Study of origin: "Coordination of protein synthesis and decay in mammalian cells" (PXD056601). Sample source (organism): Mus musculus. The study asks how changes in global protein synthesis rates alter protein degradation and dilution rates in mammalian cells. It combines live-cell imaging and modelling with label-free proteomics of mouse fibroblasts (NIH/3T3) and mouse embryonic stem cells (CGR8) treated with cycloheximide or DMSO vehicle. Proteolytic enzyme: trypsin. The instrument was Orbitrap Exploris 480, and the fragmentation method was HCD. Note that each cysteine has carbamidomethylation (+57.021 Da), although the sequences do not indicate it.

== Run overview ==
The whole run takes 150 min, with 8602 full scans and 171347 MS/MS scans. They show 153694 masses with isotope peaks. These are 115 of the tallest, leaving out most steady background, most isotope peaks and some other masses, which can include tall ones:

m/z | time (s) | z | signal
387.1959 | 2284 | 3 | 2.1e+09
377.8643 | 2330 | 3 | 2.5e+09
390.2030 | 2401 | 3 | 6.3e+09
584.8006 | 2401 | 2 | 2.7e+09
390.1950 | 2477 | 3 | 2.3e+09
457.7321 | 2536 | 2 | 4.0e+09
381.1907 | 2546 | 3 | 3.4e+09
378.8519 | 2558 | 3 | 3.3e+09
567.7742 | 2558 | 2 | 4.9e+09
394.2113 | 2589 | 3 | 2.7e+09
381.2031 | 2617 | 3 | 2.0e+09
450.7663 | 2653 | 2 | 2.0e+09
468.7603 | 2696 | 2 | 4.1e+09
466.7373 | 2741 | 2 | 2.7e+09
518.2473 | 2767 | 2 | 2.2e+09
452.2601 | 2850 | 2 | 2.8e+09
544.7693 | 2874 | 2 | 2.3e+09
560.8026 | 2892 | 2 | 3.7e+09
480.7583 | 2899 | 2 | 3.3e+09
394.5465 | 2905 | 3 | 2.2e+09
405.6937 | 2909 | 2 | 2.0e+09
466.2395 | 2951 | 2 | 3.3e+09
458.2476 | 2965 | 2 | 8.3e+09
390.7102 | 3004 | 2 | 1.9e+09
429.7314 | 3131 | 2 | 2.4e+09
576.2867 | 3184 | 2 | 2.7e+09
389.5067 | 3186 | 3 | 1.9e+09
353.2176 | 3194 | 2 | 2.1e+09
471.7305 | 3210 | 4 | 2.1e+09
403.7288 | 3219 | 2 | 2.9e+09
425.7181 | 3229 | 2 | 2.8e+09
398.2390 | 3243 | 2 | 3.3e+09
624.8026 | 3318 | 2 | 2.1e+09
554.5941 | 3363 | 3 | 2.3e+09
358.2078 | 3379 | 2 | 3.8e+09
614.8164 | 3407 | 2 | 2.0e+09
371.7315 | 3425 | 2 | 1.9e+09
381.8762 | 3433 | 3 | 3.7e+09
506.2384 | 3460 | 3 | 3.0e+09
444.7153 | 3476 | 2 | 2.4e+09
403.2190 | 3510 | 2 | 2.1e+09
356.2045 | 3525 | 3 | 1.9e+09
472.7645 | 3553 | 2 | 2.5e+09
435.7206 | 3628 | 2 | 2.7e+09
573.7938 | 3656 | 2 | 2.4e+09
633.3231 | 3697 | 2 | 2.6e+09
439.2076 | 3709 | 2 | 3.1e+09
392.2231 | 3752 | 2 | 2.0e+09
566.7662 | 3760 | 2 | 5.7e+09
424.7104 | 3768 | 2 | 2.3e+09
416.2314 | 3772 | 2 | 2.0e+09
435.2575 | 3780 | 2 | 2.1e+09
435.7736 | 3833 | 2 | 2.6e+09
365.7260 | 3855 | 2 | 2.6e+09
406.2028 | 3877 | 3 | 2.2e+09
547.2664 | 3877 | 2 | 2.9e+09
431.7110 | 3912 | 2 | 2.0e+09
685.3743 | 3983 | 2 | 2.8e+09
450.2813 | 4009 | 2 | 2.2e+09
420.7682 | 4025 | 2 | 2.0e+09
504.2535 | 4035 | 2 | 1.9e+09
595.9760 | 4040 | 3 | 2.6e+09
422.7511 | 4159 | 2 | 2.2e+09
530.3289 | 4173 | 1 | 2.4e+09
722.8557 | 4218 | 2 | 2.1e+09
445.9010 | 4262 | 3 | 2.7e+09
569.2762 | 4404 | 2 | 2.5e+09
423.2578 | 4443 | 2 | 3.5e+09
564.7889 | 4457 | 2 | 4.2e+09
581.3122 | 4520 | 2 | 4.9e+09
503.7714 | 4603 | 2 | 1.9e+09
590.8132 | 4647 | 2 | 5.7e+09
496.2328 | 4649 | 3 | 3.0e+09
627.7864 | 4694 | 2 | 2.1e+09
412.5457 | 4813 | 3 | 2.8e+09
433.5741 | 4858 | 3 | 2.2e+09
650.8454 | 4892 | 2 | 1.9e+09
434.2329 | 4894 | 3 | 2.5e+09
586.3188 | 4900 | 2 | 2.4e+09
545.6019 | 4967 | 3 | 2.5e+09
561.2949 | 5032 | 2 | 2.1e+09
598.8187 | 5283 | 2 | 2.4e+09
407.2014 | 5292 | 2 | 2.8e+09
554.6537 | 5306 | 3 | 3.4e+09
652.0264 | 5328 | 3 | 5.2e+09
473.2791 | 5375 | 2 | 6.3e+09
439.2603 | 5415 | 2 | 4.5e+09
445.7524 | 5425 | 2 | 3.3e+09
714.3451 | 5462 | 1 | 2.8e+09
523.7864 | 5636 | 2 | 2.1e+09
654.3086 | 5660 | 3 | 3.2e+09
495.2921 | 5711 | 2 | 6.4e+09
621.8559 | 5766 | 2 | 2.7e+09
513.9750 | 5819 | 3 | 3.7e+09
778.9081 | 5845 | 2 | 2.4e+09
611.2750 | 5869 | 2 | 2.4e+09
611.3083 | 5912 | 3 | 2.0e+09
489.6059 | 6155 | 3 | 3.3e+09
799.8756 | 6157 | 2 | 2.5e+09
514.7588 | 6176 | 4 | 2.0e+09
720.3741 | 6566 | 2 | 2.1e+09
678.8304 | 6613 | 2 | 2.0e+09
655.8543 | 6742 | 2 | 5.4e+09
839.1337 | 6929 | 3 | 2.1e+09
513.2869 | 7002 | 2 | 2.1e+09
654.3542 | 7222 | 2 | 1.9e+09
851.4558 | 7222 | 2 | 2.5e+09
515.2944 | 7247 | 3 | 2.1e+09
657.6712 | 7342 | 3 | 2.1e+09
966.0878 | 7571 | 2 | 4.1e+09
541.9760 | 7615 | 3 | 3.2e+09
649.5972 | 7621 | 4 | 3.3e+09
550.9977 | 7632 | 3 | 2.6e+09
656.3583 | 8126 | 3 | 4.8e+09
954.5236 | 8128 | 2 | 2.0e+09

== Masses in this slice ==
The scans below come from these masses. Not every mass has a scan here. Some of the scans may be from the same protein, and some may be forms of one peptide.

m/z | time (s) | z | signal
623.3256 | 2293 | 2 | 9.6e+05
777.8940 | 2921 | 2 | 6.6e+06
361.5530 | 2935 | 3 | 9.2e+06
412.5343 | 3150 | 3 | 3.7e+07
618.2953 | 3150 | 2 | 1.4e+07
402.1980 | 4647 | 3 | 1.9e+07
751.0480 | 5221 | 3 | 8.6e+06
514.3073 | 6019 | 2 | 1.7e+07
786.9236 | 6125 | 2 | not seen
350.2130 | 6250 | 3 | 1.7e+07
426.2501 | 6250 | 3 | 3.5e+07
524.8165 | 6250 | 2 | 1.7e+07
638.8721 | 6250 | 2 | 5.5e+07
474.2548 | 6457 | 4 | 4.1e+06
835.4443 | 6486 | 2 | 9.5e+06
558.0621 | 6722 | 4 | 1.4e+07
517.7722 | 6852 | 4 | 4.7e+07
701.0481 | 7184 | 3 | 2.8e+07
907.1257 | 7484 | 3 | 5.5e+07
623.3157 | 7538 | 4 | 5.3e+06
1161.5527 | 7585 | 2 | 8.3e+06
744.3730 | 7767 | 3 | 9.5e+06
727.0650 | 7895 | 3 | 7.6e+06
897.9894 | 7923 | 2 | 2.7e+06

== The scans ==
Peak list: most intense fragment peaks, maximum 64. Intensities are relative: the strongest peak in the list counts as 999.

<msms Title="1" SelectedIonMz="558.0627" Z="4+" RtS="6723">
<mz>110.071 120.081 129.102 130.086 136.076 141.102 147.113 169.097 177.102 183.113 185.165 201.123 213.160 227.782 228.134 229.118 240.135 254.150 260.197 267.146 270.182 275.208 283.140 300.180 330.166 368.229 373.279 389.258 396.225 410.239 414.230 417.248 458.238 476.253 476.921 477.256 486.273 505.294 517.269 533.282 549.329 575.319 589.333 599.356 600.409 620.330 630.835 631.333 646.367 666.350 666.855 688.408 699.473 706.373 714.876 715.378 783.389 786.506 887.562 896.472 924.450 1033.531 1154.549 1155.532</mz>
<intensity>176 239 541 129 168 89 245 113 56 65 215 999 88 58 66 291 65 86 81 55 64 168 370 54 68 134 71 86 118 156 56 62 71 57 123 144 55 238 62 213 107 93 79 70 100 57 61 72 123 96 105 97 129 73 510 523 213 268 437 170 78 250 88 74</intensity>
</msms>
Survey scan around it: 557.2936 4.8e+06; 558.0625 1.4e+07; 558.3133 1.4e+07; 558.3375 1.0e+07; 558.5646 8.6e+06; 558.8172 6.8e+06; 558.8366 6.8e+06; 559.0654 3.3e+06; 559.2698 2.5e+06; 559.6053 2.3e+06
Possible peptides:
- LVGFISAIPANIHIYDTEKK (0.99)
From: Glycylpeptide N-tetradecanoyltransferase 1 (Nmt1, O70310)
Peak annotations: 147.11 (y1); 275.21 (y2); 505.29 (y4); 620.33 (y5); 783.39 (y6); 896.47 (y7); 1033.53 (y8); 517.27 (y8++); 630.84 (y10++); 666.35 (y11++); 714.88 (y12++); 476.92 (y12+++); 213.16 (b2); 270.18 (b3); 417.25 (b4); 688.41 (b7); 129.10 (y1-H2O); 130.09 (y1-NH3); 599.36 (b6-H2O); 185.17 (a2); 389.26 (a4); 283.14 (int(PAN)); 396.23 (int(IPAN)); 533.28 (int(PANIH)); 646.37 (int(PANIHI)); 110.07 (imm H); 120.08 (imm F); 136.08 (imm Y); 477.26 (y12+++ 13C); 631.33 (y10++ 13C); 666.86 (y11++ 13C); 715.38 (y12++ 13C)

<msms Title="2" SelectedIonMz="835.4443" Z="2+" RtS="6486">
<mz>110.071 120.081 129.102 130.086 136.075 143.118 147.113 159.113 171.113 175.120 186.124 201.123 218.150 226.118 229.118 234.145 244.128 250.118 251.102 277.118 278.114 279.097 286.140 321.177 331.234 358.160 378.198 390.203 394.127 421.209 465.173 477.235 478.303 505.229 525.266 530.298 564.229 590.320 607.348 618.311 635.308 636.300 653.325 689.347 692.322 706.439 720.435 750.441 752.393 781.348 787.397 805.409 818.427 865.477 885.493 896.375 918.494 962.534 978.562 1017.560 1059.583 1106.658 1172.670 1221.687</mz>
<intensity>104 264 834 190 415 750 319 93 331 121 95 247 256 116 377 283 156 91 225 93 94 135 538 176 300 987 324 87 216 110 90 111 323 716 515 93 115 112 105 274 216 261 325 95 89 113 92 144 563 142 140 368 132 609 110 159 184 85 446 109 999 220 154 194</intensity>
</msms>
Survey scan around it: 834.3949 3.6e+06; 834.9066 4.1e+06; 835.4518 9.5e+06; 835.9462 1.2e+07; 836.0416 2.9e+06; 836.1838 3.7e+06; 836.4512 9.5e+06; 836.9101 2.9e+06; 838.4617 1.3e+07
Possible peptides:
- GIDYDKLIVQFGSSK (0.99)
From: Tryptophan--tRNA ligase, cytoplasmic (Wars1, P32921)
Peak annotations: 147.11 (y1); 234.15 (y2); 321.18 (y3); 378.20 (y4); 525.27 (y5); 653.33 (y6); 752.39 (y7); 865.48 (y8); 978.56 (y9); 1106.66 (y10); 1221.69 (y11); 171.11 (b2); 286.14 (b3); 564.23 (b5); 692.32 (b6); 805.41 (b7); 918.49 (b8); 1017.56 (b9); 129.10 (y1-H2O); 130.09 (y1-NH3); 636.30 (y6-NH3); 787.40 (b7-H2O); 143.12 (a2); 201.12 (int(ID-CO)); 229.12 (int(ID)); 244.13 (int(DK)); 251.10 (int(DY-CO)); 279.10 (int(DY)); 394.13 (int(DYD)); 120.08 (imm F); 136.08 (imm Y)

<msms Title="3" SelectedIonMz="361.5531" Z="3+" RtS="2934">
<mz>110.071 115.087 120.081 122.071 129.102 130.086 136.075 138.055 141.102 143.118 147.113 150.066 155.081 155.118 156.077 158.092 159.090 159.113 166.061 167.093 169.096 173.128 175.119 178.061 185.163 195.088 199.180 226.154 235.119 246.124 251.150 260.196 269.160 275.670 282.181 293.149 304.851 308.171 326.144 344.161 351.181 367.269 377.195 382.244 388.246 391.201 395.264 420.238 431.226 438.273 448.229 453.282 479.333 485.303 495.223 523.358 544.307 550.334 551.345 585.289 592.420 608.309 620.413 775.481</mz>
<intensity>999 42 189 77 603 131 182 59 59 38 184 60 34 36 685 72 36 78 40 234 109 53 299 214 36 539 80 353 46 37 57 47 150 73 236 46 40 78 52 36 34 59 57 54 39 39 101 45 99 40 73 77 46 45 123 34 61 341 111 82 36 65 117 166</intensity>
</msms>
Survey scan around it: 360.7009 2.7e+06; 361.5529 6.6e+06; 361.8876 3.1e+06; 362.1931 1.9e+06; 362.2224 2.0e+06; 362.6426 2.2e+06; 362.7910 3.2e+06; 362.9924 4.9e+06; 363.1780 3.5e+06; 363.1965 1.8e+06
Possible peptides:
- IGHPKPALLH (0.99)
From: Tryptophan--tRNA ligase, cytoplasmic (Wars1, P32921)
Peak annotations: 156.08 (y1); 269.16 (y2); 382.24 (y3); 453.28 (y4); 550.33 (y5); 275.67 (y5++); 775.48 (y7); 388.25 (y7++); 304.85 (y8+++); 308.17 (b3); 251.15 (y2-H2O); 143.12 (a2); 282.18 (int(PAL)); 395.26 (int(PALL)); 420.24 (int(GHPK)); 620.41 (int(PKPALL)); 110.07 (imm H)

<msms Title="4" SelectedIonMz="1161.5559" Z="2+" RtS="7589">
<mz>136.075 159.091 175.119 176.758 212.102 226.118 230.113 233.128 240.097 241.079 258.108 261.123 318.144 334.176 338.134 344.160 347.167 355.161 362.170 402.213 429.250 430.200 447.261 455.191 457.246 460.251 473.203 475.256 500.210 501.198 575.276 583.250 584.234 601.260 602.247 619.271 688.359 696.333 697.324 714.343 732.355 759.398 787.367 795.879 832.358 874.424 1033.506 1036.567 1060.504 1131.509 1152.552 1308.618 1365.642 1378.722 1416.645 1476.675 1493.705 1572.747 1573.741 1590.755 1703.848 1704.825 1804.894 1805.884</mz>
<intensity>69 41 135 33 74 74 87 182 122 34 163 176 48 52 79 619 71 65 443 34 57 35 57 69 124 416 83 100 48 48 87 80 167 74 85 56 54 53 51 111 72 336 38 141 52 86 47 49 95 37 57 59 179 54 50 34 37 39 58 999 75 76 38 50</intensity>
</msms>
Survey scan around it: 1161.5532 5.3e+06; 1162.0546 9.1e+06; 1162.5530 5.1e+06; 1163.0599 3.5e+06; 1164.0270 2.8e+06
Possible peptides:
- QEPYTLPQGFTWDALDLGDR (0.99)
From: Glycylpeptide N-tetradecanoyltransferase 1 (Nmt1, O70310)
Peak annotations: 175.12 (y1); 347.17 (y3); 460.25 (y4); 575.28 (y5); 688.36 (y6); 759.40 (y7); 874.42 (y8); 1060.50 (y9); 1308.62 (y11); 1365.64 (y12); 1493.71 (y13); 1590.76 (y14); 795.88 (y14++); 1703.85 (y15); 1804.89 (y16); 258.11 (b2); 355.16 (b3); 619.27 (b5); 732.36 (b6); 1476.68 (y13-NH3); 1572.75 (y14-H2O); 787.37 (y14-NH3++); 240.10 (b2-H2O); 241.08 (b2-NH3); 338.13 (b3-NH3); 500.21 (b4-H2O); 501.20 (b4-NH3); 601.26 (b5-H2O); 602.25 (b5-NH3); 714.34 (b6-H2O); 230.11 (a2); 1152.55 (parent-H2O++); 226.12 (int(PQ)); 233.13 (int(PY-CO)); 261.12 (int(PY)); 344.16 (int(PYT-H2O)); 362.17 (int(PYT)); 475.26 (int(PYTL)); 136.08 (imm Y); 159.09 (imm W); 1573.74 (y14-H2O 13C); 1805.88 (y16 13C)

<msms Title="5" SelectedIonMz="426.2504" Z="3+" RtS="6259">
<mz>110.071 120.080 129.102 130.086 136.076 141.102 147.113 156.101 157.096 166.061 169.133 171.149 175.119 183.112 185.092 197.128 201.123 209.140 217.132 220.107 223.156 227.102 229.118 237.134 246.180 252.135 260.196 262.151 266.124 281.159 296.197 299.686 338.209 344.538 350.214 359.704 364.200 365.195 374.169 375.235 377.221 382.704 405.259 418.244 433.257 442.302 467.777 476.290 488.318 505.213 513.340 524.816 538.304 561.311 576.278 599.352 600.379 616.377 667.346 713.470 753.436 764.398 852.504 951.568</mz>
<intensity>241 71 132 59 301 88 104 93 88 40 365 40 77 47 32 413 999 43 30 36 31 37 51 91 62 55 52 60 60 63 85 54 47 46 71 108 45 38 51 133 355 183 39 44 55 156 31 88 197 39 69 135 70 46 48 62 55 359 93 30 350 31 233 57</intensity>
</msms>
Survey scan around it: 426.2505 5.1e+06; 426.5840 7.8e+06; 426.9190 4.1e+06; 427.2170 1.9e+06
Possible peptides:
- DIPVVHQLLSR (0.99)
From: Glycylpeptide N-tetradecanoyltransferase 1 (Nmt1, O70310)
Peak annotations: 175.12 (y1); 262.15 (y2); 375.24 (y3); 488.32 (y4); 616.38 (y5); 753.44 (y6); 377.22 (y6++); 852.50 (y7); 951.57 (y8); 476.29 (y8++); 524.82 (y9++); 350.21 (y9+++); 229.12 (b2); 599.35 (y5-NH3); 299.69 (y5-H2O++); 418.24 (y7-NH3++); 467.78 (y8-NH3++); 201.12 (a2); 169.13 (int(PV-CO)); 197.13 (int(PV)); 209.14 (int(VH-CO)); 237.13 (int(VH)); 266.12 (int(HQ)); 296.20 (int(PVV)); 365.20 (int(VHQ)); 433.26 (int(PVVH)); 561.31 (int(PVVHQ)); 110.07 (imm H)

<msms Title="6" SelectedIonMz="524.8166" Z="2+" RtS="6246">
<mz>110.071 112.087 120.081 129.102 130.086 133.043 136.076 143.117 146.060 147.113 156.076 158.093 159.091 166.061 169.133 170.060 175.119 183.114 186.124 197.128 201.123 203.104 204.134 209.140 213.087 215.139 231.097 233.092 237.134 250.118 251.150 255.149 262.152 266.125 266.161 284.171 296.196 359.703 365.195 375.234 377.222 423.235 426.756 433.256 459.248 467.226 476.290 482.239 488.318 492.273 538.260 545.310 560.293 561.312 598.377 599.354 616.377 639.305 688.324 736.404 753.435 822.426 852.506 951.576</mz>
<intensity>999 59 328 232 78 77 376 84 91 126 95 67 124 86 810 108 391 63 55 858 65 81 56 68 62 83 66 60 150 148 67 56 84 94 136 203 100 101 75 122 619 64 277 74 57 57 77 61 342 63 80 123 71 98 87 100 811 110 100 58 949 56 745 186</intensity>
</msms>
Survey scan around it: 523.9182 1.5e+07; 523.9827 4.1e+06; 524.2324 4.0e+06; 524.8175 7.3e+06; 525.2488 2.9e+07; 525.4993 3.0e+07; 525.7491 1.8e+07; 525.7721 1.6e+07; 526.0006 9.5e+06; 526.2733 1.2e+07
Against scan 5, this peptide measures about 228.11 Da lighter. The two peak together, so the shorter may have broken off the longer in the ion source. Recurring here: scan 5's y3, y4, y5, y6, y6++, y7, y8 and y8++.
Possible peptides:
- PVVHQLLSR (0.99)
From: Glycylpeptide N-tetradecanoyltransferase 1 (Nmt1, O70310)
Peak annotations: 175.12 (y1); 262.15 (y2); 375.23 (y3); 488.32 (y4); 616.38 (y5); 753.44 (y6); 377.22 (y6++); 852.51 (y7); 426.76 (y7++); 951.58 (y8); 476.29 (y8++); 197.13 (b2); 296.20 (b3); 433.26 (b4); 561.31 (b5); 158.09 (y1-NH3); 599.35 (y5-NH3); 736.40 (y6-NH3); 169.13 (a2); 183.11 (int(LS-H2O)); 201.12 (int(LS)); 209.14 (int(VH-CO)); 237.13 (int(VH)); 266.13 (int(HQ)); 365.20 (int(VHQ)); 110.07 (imm H); 112.09 (imm R-NH3)

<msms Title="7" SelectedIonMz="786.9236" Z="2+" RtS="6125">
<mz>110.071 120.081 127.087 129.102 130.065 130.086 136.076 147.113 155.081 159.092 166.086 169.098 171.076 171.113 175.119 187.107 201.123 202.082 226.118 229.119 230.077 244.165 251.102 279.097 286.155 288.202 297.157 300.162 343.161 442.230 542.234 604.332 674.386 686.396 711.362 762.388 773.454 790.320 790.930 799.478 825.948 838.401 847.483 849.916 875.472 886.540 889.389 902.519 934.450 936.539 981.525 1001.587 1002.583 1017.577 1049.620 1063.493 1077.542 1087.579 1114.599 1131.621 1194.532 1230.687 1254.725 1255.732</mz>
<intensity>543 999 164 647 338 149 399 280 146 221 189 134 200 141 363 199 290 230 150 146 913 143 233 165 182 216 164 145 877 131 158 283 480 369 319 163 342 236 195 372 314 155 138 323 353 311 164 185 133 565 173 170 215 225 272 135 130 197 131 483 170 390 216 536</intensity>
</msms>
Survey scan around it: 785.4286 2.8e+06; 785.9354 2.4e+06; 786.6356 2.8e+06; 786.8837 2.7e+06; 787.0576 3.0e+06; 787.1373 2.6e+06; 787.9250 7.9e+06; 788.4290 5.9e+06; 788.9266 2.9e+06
Possible peptides:
- NDIVNMLVGNKIDK (0.99)
From: Ras-related protein Rab-18 (Rab18, P35293)
Peak annotations: 147.11 (y1); 674.39 (y6); 773.45 (y7); 886.54 (y8); 1017.58 (y9); 1131.62 (y10); 1230.69 (y11); 230.08 (b2); 343.16 (b3); 442.23 (b4); 129.10 (y1-H2O); 130.09 (y1-NH3); 1114.60 (y10-NH3); 202.08 (a2)

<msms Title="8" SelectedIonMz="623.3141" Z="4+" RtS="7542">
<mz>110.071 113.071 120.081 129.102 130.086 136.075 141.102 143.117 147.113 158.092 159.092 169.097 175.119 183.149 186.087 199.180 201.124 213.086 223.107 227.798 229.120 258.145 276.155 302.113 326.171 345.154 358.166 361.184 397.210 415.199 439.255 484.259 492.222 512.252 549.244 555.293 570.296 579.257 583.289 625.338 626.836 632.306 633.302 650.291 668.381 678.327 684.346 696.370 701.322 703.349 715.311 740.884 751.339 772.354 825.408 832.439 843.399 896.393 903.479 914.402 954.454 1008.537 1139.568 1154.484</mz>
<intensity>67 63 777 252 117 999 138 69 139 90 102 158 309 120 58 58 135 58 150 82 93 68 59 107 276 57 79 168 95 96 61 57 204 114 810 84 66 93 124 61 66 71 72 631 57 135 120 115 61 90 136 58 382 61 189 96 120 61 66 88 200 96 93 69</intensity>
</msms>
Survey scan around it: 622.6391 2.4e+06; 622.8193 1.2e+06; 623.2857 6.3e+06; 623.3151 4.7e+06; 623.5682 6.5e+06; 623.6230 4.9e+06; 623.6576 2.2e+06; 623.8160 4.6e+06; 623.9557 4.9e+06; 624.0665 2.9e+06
Possible peptides:
- MKGFDVFNALDLMENKTFLEK (0.99)
From: Glycylpeptide N-tetradecanoyltransferase 1 (Nmt1, O70310)
Peak annotations: 147.11 (y1); 276.16 (y2); 1008.54 (y8); 1139.57 (y9); 570.30 (y9++); 626.84 (y10++); 684.35 (y11++); 740.88 (y12++); 579.26 (b5); 678.33 (b6); 825.41 (b7); 129.10 (y1-H2O); 130.09 (y1-NH3); 258.15 (y2-H2O); 120.08 (imm F)
Looks chimeric with: APIDWIEEYTTGMADR, charge 3, m/z 623.29; its peaks: 169.10 (b2); 175.12 (y1); 361.18 (y3); 397.21 (b4); 492.22 (y4); 549.24 (y5); 583.29 (b5); 650.29 (y6); 696.37 (b6); 751.34 (y7); 914.40 (y8); 954.45 (b8)

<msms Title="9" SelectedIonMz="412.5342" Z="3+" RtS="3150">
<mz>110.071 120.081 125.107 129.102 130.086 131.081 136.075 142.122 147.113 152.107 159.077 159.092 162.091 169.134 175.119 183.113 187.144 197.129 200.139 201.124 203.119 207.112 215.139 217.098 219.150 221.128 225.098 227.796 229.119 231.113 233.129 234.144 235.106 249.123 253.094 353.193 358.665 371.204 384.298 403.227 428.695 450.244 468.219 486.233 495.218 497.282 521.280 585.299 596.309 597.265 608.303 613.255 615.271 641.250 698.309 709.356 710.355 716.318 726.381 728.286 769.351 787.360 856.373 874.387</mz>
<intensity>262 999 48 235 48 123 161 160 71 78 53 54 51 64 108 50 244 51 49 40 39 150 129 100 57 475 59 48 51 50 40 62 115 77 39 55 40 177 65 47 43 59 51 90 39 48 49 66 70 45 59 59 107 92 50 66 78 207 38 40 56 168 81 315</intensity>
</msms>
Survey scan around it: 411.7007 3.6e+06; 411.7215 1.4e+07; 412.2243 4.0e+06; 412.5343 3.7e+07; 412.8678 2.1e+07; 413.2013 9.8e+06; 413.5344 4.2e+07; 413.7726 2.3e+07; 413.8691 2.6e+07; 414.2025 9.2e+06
Possible peptides:
- LTFSATEDHSK (0.99)
From: Deoxyribonuclease-2-alpha (Dnase2, P56542)
Peak annotations: 147.11 (y1); 234.14 (y2); 371.20 (y3); 486.23 (y4); 615.27 (y5); 716.32 (y6); 358.67 (y6++); 787.36 (y7); 874.39 (y8); 215.14 (b2); 129.10 (y1-H2O); 130.09 (y1-NH3); 353.19 (y3-H2O); 468.22 (y4-H2O); 235.11 (y4-NH3++); 597.27 (y5-H2O); 698.31 (y6-H2O); 769.35 (y7-H2O); 856.37 (y8-H2O); 428.70 (y8-H2O++); 197.13 (b2-H2O); 187.14 (a2); 131.08 (int(SA-CO)); 159.08 (int(SA)); 221.13 (int(TF-CO)); 225.10 (int(HS)); 231.11 (int(TF-H2O)); 249.12 (int(TF)); 253.09 (int(DH)); 110.07 (imm H); 120.08 (imm F)

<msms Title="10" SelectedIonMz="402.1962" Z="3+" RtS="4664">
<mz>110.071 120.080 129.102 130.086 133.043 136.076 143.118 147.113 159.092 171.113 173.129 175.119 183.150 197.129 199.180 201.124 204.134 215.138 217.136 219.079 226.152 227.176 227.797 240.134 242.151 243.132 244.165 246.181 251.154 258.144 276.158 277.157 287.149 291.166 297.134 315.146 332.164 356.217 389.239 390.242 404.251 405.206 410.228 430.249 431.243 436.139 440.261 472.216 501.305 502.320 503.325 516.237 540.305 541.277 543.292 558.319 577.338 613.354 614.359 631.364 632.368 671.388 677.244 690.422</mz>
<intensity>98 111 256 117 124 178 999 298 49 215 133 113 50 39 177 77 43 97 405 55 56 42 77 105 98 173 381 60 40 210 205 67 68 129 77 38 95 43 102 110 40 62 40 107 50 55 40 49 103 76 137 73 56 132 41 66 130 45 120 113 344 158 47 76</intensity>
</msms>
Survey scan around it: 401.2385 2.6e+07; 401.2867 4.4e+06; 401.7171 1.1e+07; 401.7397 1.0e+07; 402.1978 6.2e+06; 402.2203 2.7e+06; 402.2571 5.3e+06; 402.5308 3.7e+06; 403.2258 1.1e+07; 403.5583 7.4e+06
Possible peptides: unknown

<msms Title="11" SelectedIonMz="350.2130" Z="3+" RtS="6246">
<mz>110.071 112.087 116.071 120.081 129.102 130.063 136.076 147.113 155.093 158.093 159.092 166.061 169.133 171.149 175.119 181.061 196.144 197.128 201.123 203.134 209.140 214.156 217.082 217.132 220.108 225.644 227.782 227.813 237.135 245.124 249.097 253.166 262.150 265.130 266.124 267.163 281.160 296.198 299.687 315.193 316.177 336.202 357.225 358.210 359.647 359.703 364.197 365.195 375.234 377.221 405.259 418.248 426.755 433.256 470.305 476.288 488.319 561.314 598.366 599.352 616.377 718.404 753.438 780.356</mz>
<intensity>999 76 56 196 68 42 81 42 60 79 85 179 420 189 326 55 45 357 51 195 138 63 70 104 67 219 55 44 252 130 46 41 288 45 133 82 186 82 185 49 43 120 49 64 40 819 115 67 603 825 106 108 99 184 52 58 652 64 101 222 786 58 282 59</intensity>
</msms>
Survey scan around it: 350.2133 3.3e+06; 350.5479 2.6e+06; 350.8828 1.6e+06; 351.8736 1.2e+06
The same neutral mass as scan 6, at another charge and at about the same time. Recurring here: scan 6's y2, y3, y4, y5, y6, y6++, y7++ and y8++.
Possible peptides:
- PVVHQLLSR (0.99)
From: Glycylpeptide N-tetradecanoyltransferase 1 (Nmt1, O70310)
Peak annotations: 175.12 (y1); 262.15 (y2); 375.23 (y3); 488.32 (y4); 616.38 (y5); 753.44 (y6); 377.22 (y6++); 426.76 (y7++); 476.29 (y8++); 197.13 (b2); 296.20 (b3); 433.26 (b4); 217.13 (b4++); 561.31 (b5); 281.16 (b5++); 158.09 (y1-NH3); 245.12 (y2-NH3); 357.23 (y3-H2O); 358.21 (y3-NH3); 470.31 (y4-H2O); 598.37 (y5-H2O); 599.35 (y5-NH3); 299.69 (y5-H2O++); 169.13 (a2); 405.26 (a4); 201.12 (int(LS)); 209.14 (int(VH-CO)); 237.14 (int(VH)); 266.12 (int(HQ)); 336.20 (int(VVH)); 365.20 (int(VHQ)); 110.07 (imm H); 112.09 (imm R-NH3)

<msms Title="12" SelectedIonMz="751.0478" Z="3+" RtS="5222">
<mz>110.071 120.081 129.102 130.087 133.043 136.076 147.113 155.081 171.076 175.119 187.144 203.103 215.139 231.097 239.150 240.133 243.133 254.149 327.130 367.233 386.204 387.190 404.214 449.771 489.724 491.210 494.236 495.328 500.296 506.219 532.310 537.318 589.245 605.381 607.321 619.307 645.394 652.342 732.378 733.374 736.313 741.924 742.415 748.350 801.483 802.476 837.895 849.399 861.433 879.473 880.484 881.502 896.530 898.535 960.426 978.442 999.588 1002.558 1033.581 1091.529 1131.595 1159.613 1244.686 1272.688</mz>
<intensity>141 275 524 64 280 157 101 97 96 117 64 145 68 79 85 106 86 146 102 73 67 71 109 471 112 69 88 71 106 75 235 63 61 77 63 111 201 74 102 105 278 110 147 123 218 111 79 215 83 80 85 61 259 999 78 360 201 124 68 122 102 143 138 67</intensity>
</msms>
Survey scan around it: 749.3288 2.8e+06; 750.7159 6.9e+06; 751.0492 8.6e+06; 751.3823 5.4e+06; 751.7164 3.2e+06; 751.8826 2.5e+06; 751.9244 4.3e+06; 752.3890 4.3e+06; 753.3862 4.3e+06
Possible peptides:
- TEKDDFIELCTPGVIKQEK isolated at M+1 (0.99)
From: Glucocorticoid receptor (Nr3c1, P06537)
Peak annotations: 147.11 (y1); 404.21 (y3); 532.31 (y4); 645.39 (y5); 801.48 (y7); 898.54 (y8); 449.77 (y8++); 999.59 (y9); 500.30 (y9++); 1159.61 (y10); 1272.69 (y11); 231.10 (b2); 589.25 (b5); 736.31 (b6); 849.40 (b7); 978.44 (b8); 489.72 (b8++); 1091.53 (b9); 129.10 (y1-H2O); 130.09 (y1-NH3); 386.20 (y3-H2O); 387.19 (y3-NH3); 881.50 (y8-NH3); 960.43 (b8-H2O); 203.10 (a2); 155.08 (int(PG)); 215.14 (int(IE-CO)); 243.13 (int(IE)); 254.15 (int(PGV)); 367.23 (int(PGVI)); 491.21 (int(DDFI)); 495.33 (int(PGVIK)); 120.08 (imm F); 133.04 (imm C(cam))

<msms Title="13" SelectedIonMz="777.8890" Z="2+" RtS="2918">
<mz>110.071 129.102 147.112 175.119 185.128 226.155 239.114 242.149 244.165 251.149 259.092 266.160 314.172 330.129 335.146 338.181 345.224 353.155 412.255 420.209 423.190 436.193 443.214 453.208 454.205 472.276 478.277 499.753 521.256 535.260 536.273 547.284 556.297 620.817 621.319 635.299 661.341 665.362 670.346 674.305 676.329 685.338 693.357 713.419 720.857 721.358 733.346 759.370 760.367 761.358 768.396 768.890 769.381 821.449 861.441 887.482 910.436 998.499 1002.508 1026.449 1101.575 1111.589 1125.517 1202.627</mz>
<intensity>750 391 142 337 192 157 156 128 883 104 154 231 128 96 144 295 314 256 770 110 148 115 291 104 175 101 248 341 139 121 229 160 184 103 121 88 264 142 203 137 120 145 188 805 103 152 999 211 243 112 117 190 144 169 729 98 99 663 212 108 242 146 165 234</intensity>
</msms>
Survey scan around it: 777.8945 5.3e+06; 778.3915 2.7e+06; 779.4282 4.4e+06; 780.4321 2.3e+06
Possible peptides:
- SQHTVDTTSSVPAPK (0.99)
From: Ubiquitin-associated protein 2 (Ubap2, Q91VX2)
Peak annotations: 147.11 (y1); 244.17 (y2); 412.26 (y4); 887.48 (y9); 1002.51 (y10); 1101.58 (y11); 1202.63 (y12); 670.35 (y13++); 353.16 (b3); 454.21 (b4); 129.10 (y1-H2O); 226.16 (y2-H2O); 661.34 (y13-H2O++); 335.15 (b3-H2O); 436.19 (b4-H2O); 535.26 (b5-H2O); 1026.45 (b10-H2O); 1125.52 (b11-H2O); 768.89 (parent-H2O++); 769.38 (parent-NH3++); 338.18 (int(HTV)); 453.21 (int(HTVD)); 110.07 (imm H)
Looks chimeric with: LAEELHKGESDVAR, charge 2, m/z 777.40; its peaks: 175.12 (y1); 185.13 (b2); 314.17 (b3); 345.22 (y3); 443.21 (b4); 547.28 (y5); 556.30 (b5); 676.33 (y6); 693.36 (b6); 733.35 (y7); 821.45 (b7); 861.44 (y8); 998.50 (y9); 1111.59 (y10)

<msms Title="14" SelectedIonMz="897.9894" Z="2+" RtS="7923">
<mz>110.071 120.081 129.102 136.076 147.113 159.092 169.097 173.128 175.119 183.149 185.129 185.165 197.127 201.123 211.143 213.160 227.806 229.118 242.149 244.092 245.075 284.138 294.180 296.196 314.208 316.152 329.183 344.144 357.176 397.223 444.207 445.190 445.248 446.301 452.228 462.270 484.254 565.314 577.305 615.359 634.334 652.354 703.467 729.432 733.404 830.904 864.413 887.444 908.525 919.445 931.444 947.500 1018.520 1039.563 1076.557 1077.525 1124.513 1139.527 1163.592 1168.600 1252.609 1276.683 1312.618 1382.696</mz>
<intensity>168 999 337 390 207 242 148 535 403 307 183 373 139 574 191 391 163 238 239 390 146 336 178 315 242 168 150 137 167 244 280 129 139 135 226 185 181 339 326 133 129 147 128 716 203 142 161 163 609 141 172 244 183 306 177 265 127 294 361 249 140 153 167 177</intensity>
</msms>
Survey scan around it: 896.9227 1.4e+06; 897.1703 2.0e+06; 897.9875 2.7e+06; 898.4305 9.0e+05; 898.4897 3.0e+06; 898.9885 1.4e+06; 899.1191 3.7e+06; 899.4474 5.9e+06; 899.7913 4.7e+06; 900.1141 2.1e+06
Possible peptides:
- LVTVDEVMPSFLVAFK (0.98)
From: Octanoyl-[acyl-carrier-protein]:protein N-octanoyltransferase LIPT2, mitochondrial (Lipt2, Q9D009)
Peak annotations: 147.11 (y1); 294.18 (y2); 908.53 (y8); 1039.56 (y9); 634.33 (y11++); 1382.70 (y12); 213.16 (b2); 314.21 (b3); 887.44 (b8); 129.10 (y1-H2O); 296.20 (b3-H2O); 185.17 (a2); 316.15 (int(TVD)); 344.14 (int(VDE)); 445.19 (int(TVDE)); 120.08 (imm F)
Looks chimeric with: SLQDIIAILGM(ox)DELSEEDKLTVSR, charge 3, m/z 897.79; its peaks: 175.12 (y1); 201.12 (b2); 329.18 (b3); 444.21 (b4); 1076.56 (y9); 1163.59 (y10)

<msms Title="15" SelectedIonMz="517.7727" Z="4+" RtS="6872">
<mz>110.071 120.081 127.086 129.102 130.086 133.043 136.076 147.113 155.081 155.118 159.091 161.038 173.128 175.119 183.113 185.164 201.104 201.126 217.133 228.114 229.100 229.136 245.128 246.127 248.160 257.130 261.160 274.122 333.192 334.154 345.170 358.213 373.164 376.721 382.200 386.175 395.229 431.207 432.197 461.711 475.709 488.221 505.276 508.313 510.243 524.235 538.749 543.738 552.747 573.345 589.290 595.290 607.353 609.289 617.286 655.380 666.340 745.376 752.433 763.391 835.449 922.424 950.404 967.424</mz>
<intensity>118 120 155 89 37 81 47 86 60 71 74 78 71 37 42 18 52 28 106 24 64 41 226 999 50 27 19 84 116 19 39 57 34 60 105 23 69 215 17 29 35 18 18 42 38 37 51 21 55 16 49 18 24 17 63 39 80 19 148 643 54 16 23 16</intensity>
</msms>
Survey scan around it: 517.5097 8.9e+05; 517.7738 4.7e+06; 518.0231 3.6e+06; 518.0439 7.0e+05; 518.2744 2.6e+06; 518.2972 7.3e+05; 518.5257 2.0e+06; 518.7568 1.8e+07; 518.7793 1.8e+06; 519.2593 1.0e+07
Possible peptides:
- GPSSEAMHLGHLVPFIFTK (0.99)
From: Tryptophan--tRNA ligase, cytoplasmic (Wars1, P32921)
Peak annotations: 147.11 (y1); 248.16 (y2); 395.23 (y3); 508.31 (y4); 655.38 (y5); 752.43 (y6); 376.72 (y6++); 155.08 (b2); 967.42 (b10); 552.75 (b11++); 609.29 (b12++); 129.10 (y1-H2O); 130.09 (y1-NH3); 543.74 (b11-H2O++); 127.09 (a2); 358.21 (int(PFI)); 110.07 (imm H); 120.08 (imm F)

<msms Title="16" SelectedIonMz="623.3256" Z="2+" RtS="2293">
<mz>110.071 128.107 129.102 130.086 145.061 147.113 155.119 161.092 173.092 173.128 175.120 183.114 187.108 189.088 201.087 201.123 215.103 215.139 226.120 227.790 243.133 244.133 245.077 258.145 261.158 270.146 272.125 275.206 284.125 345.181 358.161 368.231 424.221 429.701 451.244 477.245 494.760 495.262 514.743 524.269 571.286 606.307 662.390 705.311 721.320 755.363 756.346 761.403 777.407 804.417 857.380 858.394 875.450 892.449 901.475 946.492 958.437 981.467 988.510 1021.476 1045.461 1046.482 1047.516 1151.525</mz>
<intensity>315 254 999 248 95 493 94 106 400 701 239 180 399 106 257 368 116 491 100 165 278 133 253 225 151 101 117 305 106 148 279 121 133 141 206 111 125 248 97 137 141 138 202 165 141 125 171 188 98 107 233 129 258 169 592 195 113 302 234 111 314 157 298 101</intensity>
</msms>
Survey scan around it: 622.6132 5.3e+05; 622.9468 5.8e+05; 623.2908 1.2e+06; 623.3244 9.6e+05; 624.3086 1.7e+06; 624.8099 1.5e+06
Possible peptides:
- SGLSPANDTGAKK (0.99)
From: Glycylpeptide N-tetradecanoyltransferase 1 (Nmt1, O70310)
Peak annotations: 147.11 (y1); 275.21 (y2); 804.42 (y8); 901.48 (y9); 451.24 (y9++); 988.51 (y10); 494.76 (y10++); 145.06 (b2); 258.15 (b3); 345.18 (b4); 129.10 (y1-H2O); 130.09 (y1-NH3); 571.29 (y12-NH3++); 424.22 (b5-H2O); 495.26 (b6-H2O)

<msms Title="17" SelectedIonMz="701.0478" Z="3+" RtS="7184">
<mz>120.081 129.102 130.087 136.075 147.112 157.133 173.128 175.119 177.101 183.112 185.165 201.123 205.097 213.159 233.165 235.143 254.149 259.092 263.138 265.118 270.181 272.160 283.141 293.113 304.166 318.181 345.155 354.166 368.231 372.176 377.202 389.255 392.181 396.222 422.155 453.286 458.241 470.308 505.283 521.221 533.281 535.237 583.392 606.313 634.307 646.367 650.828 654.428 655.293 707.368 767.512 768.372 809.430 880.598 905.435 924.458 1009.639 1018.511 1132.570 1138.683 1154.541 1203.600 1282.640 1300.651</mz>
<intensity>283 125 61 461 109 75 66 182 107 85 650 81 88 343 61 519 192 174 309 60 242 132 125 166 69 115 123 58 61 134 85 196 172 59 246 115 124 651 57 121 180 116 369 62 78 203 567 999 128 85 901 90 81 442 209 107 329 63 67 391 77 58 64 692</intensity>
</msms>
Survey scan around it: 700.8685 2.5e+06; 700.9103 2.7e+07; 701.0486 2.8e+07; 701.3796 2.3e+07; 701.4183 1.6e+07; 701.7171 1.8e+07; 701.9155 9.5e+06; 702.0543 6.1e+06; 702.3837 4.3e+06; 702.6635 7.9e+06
Against scan 1, this peptide measures about 128.10 Da lighter. Recurring here: that scan's b2, b3 and y1. Shifted by that mass, divided by the ion's charge: that scan's y4 to 377.20 (y3 here), y6 to 655.29 (y5 here), y7 to 768.37 (y6 here), y8 to 905.44 (y7 here), y12++ to 650.83 (y11++ here).
Possible peptides:
- LVGFISAIPANIHIYDTEK (0.99)
From: Glycylpeptide N-tetradecanoyltransferase 1 (Nmt1, O70310)
Peak annotations: 147.11 (y1); 377.20 (y3); 655.29 (y5); 768.37 (y6); 905.44 (y7); 1018.51 (y8); 1132.57 (y9); 1203.60 (y10); 1300.65 (y11); 650.83 (y11++); 707.37 (y12++); 213.16 (b2); 270.18 (b3); 129.10 (y1-H2O); 130.09 (y1-NH3); 1282.64 (y11-H2O); 185.17 (a2); 254.15 (int(ISA-H2O)); 272.16 (int(ISA)); 283.14 (int(PAN)); 304.17 (int(VGF)); 318.18 (int(GFI)); 396.22 (int(IPAN)); 533.28 (int(PANIH)); 646.37 (int(PANIHI)); 120.08 (imm F); 136.08 (imm Y)
Looks chimeric with: VYEELLAIPVVR, charge 2, m/z 700.91; its peaks: 175.12 (y1); 263.14 (b2); 392.18 (b3); 470.31 (y4); 521.22 (b4); 583.39 (y5); 634.31 (b5); 654.43 (y6); 767.51 (y7); 880.60 (y8); 1009.64 (y9); 1138.68 (y10)

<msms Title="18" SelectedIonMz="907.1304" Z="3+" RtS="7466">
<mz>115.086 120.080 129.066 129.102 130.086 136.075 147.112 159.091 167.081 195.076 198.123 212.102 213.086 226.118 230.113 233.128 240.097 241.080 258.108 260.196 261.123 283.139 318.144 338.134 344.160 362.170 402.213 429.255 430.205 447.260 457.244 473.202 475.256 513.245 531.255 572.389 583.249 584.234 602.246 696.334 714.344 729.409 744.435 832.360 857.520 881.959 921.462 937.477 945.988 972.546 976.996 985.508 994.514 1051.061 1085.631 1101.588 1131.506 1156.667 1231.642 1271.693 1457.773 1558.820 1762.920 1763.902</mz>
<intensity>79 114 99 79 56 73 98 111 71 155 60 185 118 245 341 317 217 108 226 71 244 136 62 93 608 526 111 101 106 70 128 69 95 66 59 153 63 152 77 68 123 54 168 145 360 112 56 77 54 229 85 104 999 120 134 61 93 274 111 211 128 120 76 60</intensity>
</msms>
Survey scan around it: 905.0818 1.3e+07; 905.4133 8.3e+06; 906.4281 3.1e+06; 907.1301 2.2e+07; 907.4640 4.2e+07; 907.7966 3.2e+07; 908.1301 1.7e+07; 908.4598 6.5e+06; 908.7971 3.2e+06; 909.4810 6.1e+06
Against scan 4, this peptide measures about 397.27 Da heavier. The peaks in common include scan 4's b2. Moved by the same mass: scan 4's y1 to 572.39 (y5 here), y3 to 744.44 (y7 here), y4 to 857.52 (y8 here), y5 to 972.55 (y9 here), y6 to 1085.63 (y10 here).
Possible peptides:
- QEPYTLPQGFTWDALDLGDRGVLK (0.99)
From: Glycylpeptide N-tetradecanoyltransferase 1 (Nmt1, O70310)
Peak annotations: 147.11 (y1); 260.20 (y2); 572.39 (y5); 744.44 (y7); 857.52 (y8); 972.55 (y9); 1085.63 (y10); 1156.67 (y11); 1271.69 (y12); 1457.77 (y13); 1558.82 (y14); 1762.92 (y16); 881.96 (y16++); 945.99 (y17++); 994.51 (y18++); 1051.06 (y19++); 1101.59 (y20++); 1231.64 (y22++); 258.11 (b2); 129.10 (y1-H2O); 130.09 (y1-NH3); 937.48 (y17-NH3++); 985.51 (y18-H2O++); 240.10 (b2-H2O); 241.08 (b2-NH3); 338.13 (b3-NH3); 602.25 (b5-NH3); 714.34 (b6-H2O); 230.11 (a2); 198.12 (int(PQ-CO)); 226.12 (int(PQ)); 233.13 (int(PY-CO)); 261.12 (int(PY)); 283.14 (int(PQG)); 344.16 (int(PYT-H2O)); 362.17 (int(PYT)); 430.21 (int(PQGF)); 475.26 (int(PYTL)); 531.26 (int(PQGFT)); 120.08 (imm F); 136.08 (imm Y); 159.09 (imm W)

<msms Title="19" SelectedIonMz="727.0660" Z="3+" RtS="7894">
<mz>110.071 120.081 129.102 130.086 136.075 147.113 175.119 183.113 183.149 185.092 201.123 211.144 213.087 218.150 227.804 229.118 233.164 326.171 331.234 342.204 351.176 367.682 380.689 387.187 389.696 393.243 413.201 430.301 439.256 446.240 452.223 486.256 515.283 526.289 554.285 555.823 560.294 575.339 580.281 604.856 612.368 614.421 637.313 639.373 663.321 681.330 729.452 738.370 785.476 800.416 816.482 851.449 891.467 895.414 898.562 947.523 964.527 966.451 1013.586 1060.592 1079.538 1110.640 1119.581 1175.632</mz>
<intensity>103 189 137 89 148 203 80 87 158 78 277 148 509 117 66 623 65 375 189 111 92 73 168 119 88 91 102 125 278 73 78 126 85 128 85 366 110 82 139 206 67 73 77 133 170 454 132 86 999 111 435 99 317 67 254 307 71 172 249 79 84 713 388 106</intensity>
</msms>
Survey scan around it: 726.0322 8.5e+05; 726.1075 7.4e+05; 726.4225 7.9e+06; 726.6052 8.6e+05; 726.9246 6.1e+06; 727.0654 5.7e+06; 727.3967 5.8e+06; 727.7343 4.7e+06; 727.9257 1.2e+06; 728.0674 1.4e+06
Possible peptides:
- NVHTQTPLLDLMSDALVLAK (0.99)
From: Glycylpeptide N-tetradecanoyltransferase 1 (Nmt1, O70310)
Peak annotations: 147.11 (y1); 218.15 (y2); 331.23 (y3); 430.30 (y4); 614.42 (y6); 729.45 (y7); 816.48 (y8); 947.52 (y9); 1175.63 (y11); 351.18 (b3); 452.22 (b4); 580.28 (b5); 681.33 (b6); 389.70 (b7++); 891.47 (b8); 446.24 (b8++); 1119.58 (b10); 560.29 (b10++); 129.10 (y1-H2O); 130.09 (y1-NH3); 201.12 (y2-NH3); 663.32 (b6-H2O); 380.69 (b7-H2O++); 342.20 (int(LLD)); 387.19 (int(SDAL)); 439.26 (int(PLLD)); 110.07 (imm H)

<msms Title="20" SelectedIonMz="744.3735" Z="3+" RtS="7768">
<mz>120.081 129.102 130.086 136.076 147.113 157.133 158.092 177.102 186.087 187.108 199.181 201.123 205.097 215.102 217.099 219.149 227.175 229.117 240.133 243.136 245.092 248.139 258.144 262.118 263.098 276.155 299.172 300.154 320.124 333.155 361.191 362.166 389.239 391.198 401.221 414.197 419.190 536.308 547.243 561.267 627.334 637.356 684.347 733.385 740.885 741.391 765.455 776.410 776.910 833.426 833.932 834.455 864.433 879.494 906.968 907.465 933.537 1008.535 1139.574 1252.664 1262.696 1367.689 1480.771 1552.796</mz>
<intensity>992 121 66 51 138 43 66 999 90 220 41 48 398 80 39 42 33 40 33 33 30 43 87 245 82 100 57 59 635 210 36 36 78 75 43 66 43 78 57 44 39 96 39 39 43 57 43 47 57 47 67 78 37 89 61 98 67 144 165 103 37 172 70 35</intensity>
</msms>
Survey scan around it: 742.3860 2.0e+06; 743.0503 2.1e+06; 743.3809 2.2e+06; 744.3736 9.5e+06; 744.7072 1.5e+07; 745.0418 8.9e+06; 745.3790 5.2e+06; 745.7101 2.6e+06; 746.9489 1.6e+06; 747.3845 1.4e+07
Against scan 8, the neutral mass is about 259.13 Da lighter. The peaks in common include that scan's y1, y2, y8, y9, y11++ and y12++. Shifted by that mass: that scan's b5 to 320.12 (b3 here), b6 to 419.19 (b4 here).
Possible peptides:
- GFDVFNALDLMENKTFLEK (0.99)
From: Glycylpeptide N-tetradecanoyltransferase 1 (Nmt1, O70310) (or a close relative)
Peak annotations: 147.11 (y1); 276.16 (y2); 389.24 (y3); 536.31 (y4); 637.36 (y5); 765.46 (y6); 879.49 (y7); 1008.54 (y8); 1139.57 (y9); 1252.66 (y10); 1367.69 (y11); 684.35 (y11++); 1480.77 (y12); 740.89 (y12++); 776.41 (y13++); 833.43 (y14++); 906.97 (y15++); 205.10 (b2); 320.12 (b3); 419.19 (b4); 864.43 (b8); 129.10 (y1-H2O); 130.09 (y1-NH3); 258.14 (y2-H2O); 177.10 (a2); 391.20 (a4); 158.09 (int(NA-CO)); 186.09 (int(NA)); 187.11 (int(DV-CO)); 201.12 (int(LD-CO)); 215.10 (int(DV)); 229.12 (int(LD)); 243.14 (int(LE)); 262.12 (int(FN)); 299.17 (int(NAL)); 300.15 (int(ALD)); 333.16 (int(FNA)); 414.20 (int(NALD)); 120.08 (imm F); 741.39 (y12++ 13C); 776.91 (y13++ 13C); 833.93 (y14++ 13C); 907.47 (y15++ 13C)

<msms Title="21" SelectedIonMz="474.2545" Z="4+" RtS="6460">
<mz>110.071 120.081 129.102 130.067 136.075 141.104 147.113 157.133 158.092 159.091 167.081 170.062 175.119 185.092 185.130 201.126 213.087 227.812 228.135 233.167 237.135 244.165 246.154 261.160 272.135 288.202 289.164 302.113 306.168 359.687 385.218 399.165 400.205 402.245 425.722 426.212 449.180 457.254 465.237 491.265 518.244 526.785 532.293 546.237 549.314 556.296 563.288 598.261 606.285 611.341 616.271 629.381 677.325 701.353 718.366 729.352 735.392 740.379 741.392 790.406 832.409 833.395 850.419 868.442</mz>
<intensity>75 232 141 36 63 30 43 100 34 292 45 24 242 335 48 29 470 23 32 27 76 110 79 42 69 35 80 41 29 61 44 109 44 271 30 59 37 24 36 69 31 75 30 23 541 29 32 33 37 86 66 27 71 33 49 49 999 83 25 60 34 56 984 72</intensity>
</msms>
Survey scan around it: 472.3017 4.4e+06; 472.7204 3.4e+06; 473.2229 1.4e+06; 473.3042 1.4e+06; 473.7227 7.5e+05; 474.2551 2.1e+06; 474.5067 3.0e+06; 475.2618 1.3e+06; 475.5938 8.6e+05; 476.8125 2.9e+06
Possible peptides:
- VHYSELLALQEHWLR (0.99)
From: Octanoyl-[acyl-carrier-protein]:protein N-octanoyltransferase LIPT2, mitochondrial (Lipt2, Q9D009)
Peak annotations: 175.12 (y1); 288.20 (y2); 611.34 (y4); 740.38 (y5); 868.44 (y6); 491.27 (y7++); 526.79 (y8++); 237.14 (b2); 616.27 (b5); 729.35 (b6); 158.09 (y1-NH3); 457.25 (y3-NH3); 425.72 (y6-H2O++); 426.21 (y6-NH3++); 598.26 (b5-H2O); 110.07 (imm H); 136.08 (imm Y); 159.09 (imm W)

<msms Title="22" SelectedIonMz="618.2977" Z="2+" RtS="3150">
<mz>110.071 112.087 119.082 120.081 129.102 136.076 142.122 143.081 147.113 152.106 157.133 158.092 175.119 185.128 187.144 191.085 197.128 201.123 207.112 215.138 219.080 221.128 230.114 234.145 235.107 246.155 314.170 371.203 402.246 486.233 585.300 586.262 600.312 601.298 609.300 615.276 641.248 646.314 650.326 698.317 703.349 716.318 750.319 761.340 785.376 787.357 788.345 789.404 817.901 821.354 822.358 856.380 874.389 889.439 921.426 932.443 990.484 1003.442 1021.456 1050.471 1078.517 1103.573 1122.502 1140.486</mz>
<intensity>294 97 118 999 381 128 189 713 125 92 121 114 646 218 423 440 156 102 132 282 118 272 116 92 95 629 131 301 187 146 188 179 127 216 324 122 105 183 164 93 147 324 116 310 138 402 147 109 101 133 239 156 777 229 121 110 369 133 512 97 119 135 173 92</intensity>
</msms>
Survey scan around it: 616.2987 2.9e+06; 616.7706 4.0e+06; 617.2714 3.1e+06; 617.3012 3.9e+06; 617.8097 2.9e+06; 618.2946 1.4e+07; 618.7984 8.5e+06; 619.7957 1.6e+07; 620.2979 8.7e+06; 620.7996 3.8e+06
Same neutral mass as scan 9, in a different charge state and at about the same time. Recurring here: that scan's y1, y2, y3, y4, y5, y6, y7 and y8.
Possible peptides:
- LTFSATEDHSK (0.99)
From: Deoxyribonuclease-2-alpha (Dnase2, P56542)
Peak annotations: 147.11 (y1); 234.15 (y2); 371.20 (y3); 486.23 (y4); 615.28 (y5); 716.32 (y6); 787.36 (y7); 874.39 (y8); 1021.46 (y9); 1122.50 (y10); 215.14 (b2); 129.10 (y1-H2O); 856.38 (y8-H2O); 1003.44 (y9-H2O); 197.13 (b2-H2O); 187.14 (a2); 110.07 (imm H); 120.08 (imm F)
Looks chimeric with: RLAEDEAFQR, charge 2, m/z 617.81; its peaks: 175.12 (y1); 585.30 (b5); 650.33 (y5); 785.38 (b7); 932.44 (b8); 1078.52 (y9)

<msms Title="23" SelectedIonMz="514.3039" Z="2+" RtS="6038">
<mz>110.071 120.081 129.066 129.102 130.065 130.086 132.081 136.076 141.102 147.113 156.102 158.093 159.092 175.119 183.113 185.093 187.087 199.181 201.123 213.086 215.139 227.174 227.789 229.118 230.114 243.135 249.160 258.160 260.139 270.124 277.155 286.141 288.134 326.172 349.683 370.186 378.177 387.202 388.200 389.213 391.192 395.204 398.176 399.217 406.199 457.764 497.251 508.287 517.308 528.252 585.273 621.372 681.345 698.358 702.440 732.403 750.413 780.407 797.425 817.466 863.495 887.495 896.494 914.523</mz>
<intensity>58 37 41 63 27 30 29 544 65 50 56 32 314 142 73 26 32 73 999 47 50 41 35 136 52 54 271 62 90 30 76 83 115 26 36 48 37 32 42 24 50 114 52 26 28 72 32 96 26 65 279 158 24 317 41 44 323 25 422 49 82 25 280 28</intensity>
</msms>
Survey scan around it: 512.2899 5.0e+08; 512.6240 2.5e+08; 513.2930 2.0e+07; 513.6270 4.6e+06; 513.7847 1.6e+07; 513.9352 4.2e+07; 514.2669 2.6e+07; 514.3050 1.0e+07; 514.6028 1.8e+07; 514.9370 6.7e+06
Possible peptides:
- LPDLETVIK (0.90)
From: Deoxyribonuclease-2-alpha (Dnase2, P56542)
Peak annotations: 147.11 (y1); 702.44 (y6); 817.47 (y7); 914.52 (y8); 457.76 (y8++); 326.17 (b3); 129.10 (y1-H2O); 130.09 (y1-NH3); 863.50 (b8-H2O)
Looks chimeric with: DLGATWVVLGHSER, charge 3, m/z 513.93; its peaks: 175.12 (y1); 229.12 (b2); 286.14 (b3); 391.19 (y3); 528.25 (y4); 585.27 (y5); 698.36 (y6); 797.43 (y7); 896.49 (y8)

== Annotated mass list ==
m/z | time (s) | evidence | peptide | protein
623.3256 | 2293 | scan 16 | SGLSPANDTGAKK | Nmt1
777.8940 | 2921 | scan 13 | SQHTVDTTSSVPAPK | Ubap2
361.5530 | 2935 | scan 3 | IGHPKPALLH | Wars1
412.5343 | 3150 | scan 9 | LTFSATEDHSK | Dnase2
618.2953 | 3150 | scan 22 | LTFSATEDHSK | Dnase2
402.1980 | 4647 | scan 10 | unlabelled | -
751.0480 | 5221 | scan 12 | TEKDDFIELCTPGVIKQEK isolated at M+1 | Nr3c1
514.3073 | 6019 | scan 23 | LPDLETVIK | Dnase2
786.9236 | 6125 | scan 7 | NDIVNMLVGNKIDK | Rab18
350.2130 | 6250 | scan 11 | PVVHQLLSR | Nmt1
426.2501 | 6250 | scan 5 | DIPVVHQLLSR | Nmt1
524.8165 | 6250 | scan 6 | PVVHQLLSR | Nmt1
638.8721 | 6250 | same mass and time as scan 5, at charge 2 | DIPVVHQLLSR | Nmt1
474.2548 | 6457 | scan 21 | VHYSELLALQEHWLR | Lipt2
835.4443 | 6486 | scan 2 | GIDYDKLIVQFGSSK | Wars1
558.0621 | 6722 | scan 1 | LVGFISAIPANIHIYDTEKK | Nmt1
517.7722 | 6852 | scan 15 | GPSSEAMHLGHLVPFIFTK | Wars1
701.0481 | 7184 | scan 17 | LVGFISAIPANIHIYDTEK | Nmt1
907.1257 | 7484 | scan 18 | QEPYTLPQGFTWDALDLGDRGVLK | Nmt1
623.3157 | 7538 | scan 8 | MKGFDVFNALDLMENKTFLEK | Nmt1
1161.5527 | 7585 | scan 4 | QEPYTLPQGFTWDALDLGDR | Nmt1
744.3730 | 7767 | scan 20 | GFDVFNALDLMENKTFLEK | Nmt1 (or a close relative)
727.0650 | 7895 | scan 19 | NVHTQTPLLDLMSDALVLAK | Nmt1
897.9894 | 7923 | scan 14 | LVTVDEVMPSFLVAFK | Lipt2

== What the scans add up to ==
- Scans 1, 4, 5, 6, 8, 11, 16, 17, 18, 19 and 20: 10 peptides of Glycylpeptide N-tetradecanoyltransferase 1 (Nmt1, O70310). These scans cover residues 44-56, 147-170, 222-241, 345-355 and 424-464 of its 496 residues. 1 of the peptides could also come from a close relative.
- Scans 2, 3 and 15: 3 peptides of Tryptophan--tRNA ligase, cytoplasmic (Wars1, P32921). These scans cover residues 101-115, 167-185 and 331-340 of its 481 residues.
- Scans 9, 22 and 23: 2 peptides of Deoxyribonuclease-2-alpha (Dnase2, P56542). These scans cover residues 196-204 and 289-299 of its 353 residues.
- Scans 14 and 21: 2 peptides of Octanoyl-[acyl-carrier-protein]:protein N-octanoyltransferase LIPT2, mitochondrial (Lipt2, Q9D009). These scans cover residues 14-28 and 202-217 of its 231 residues.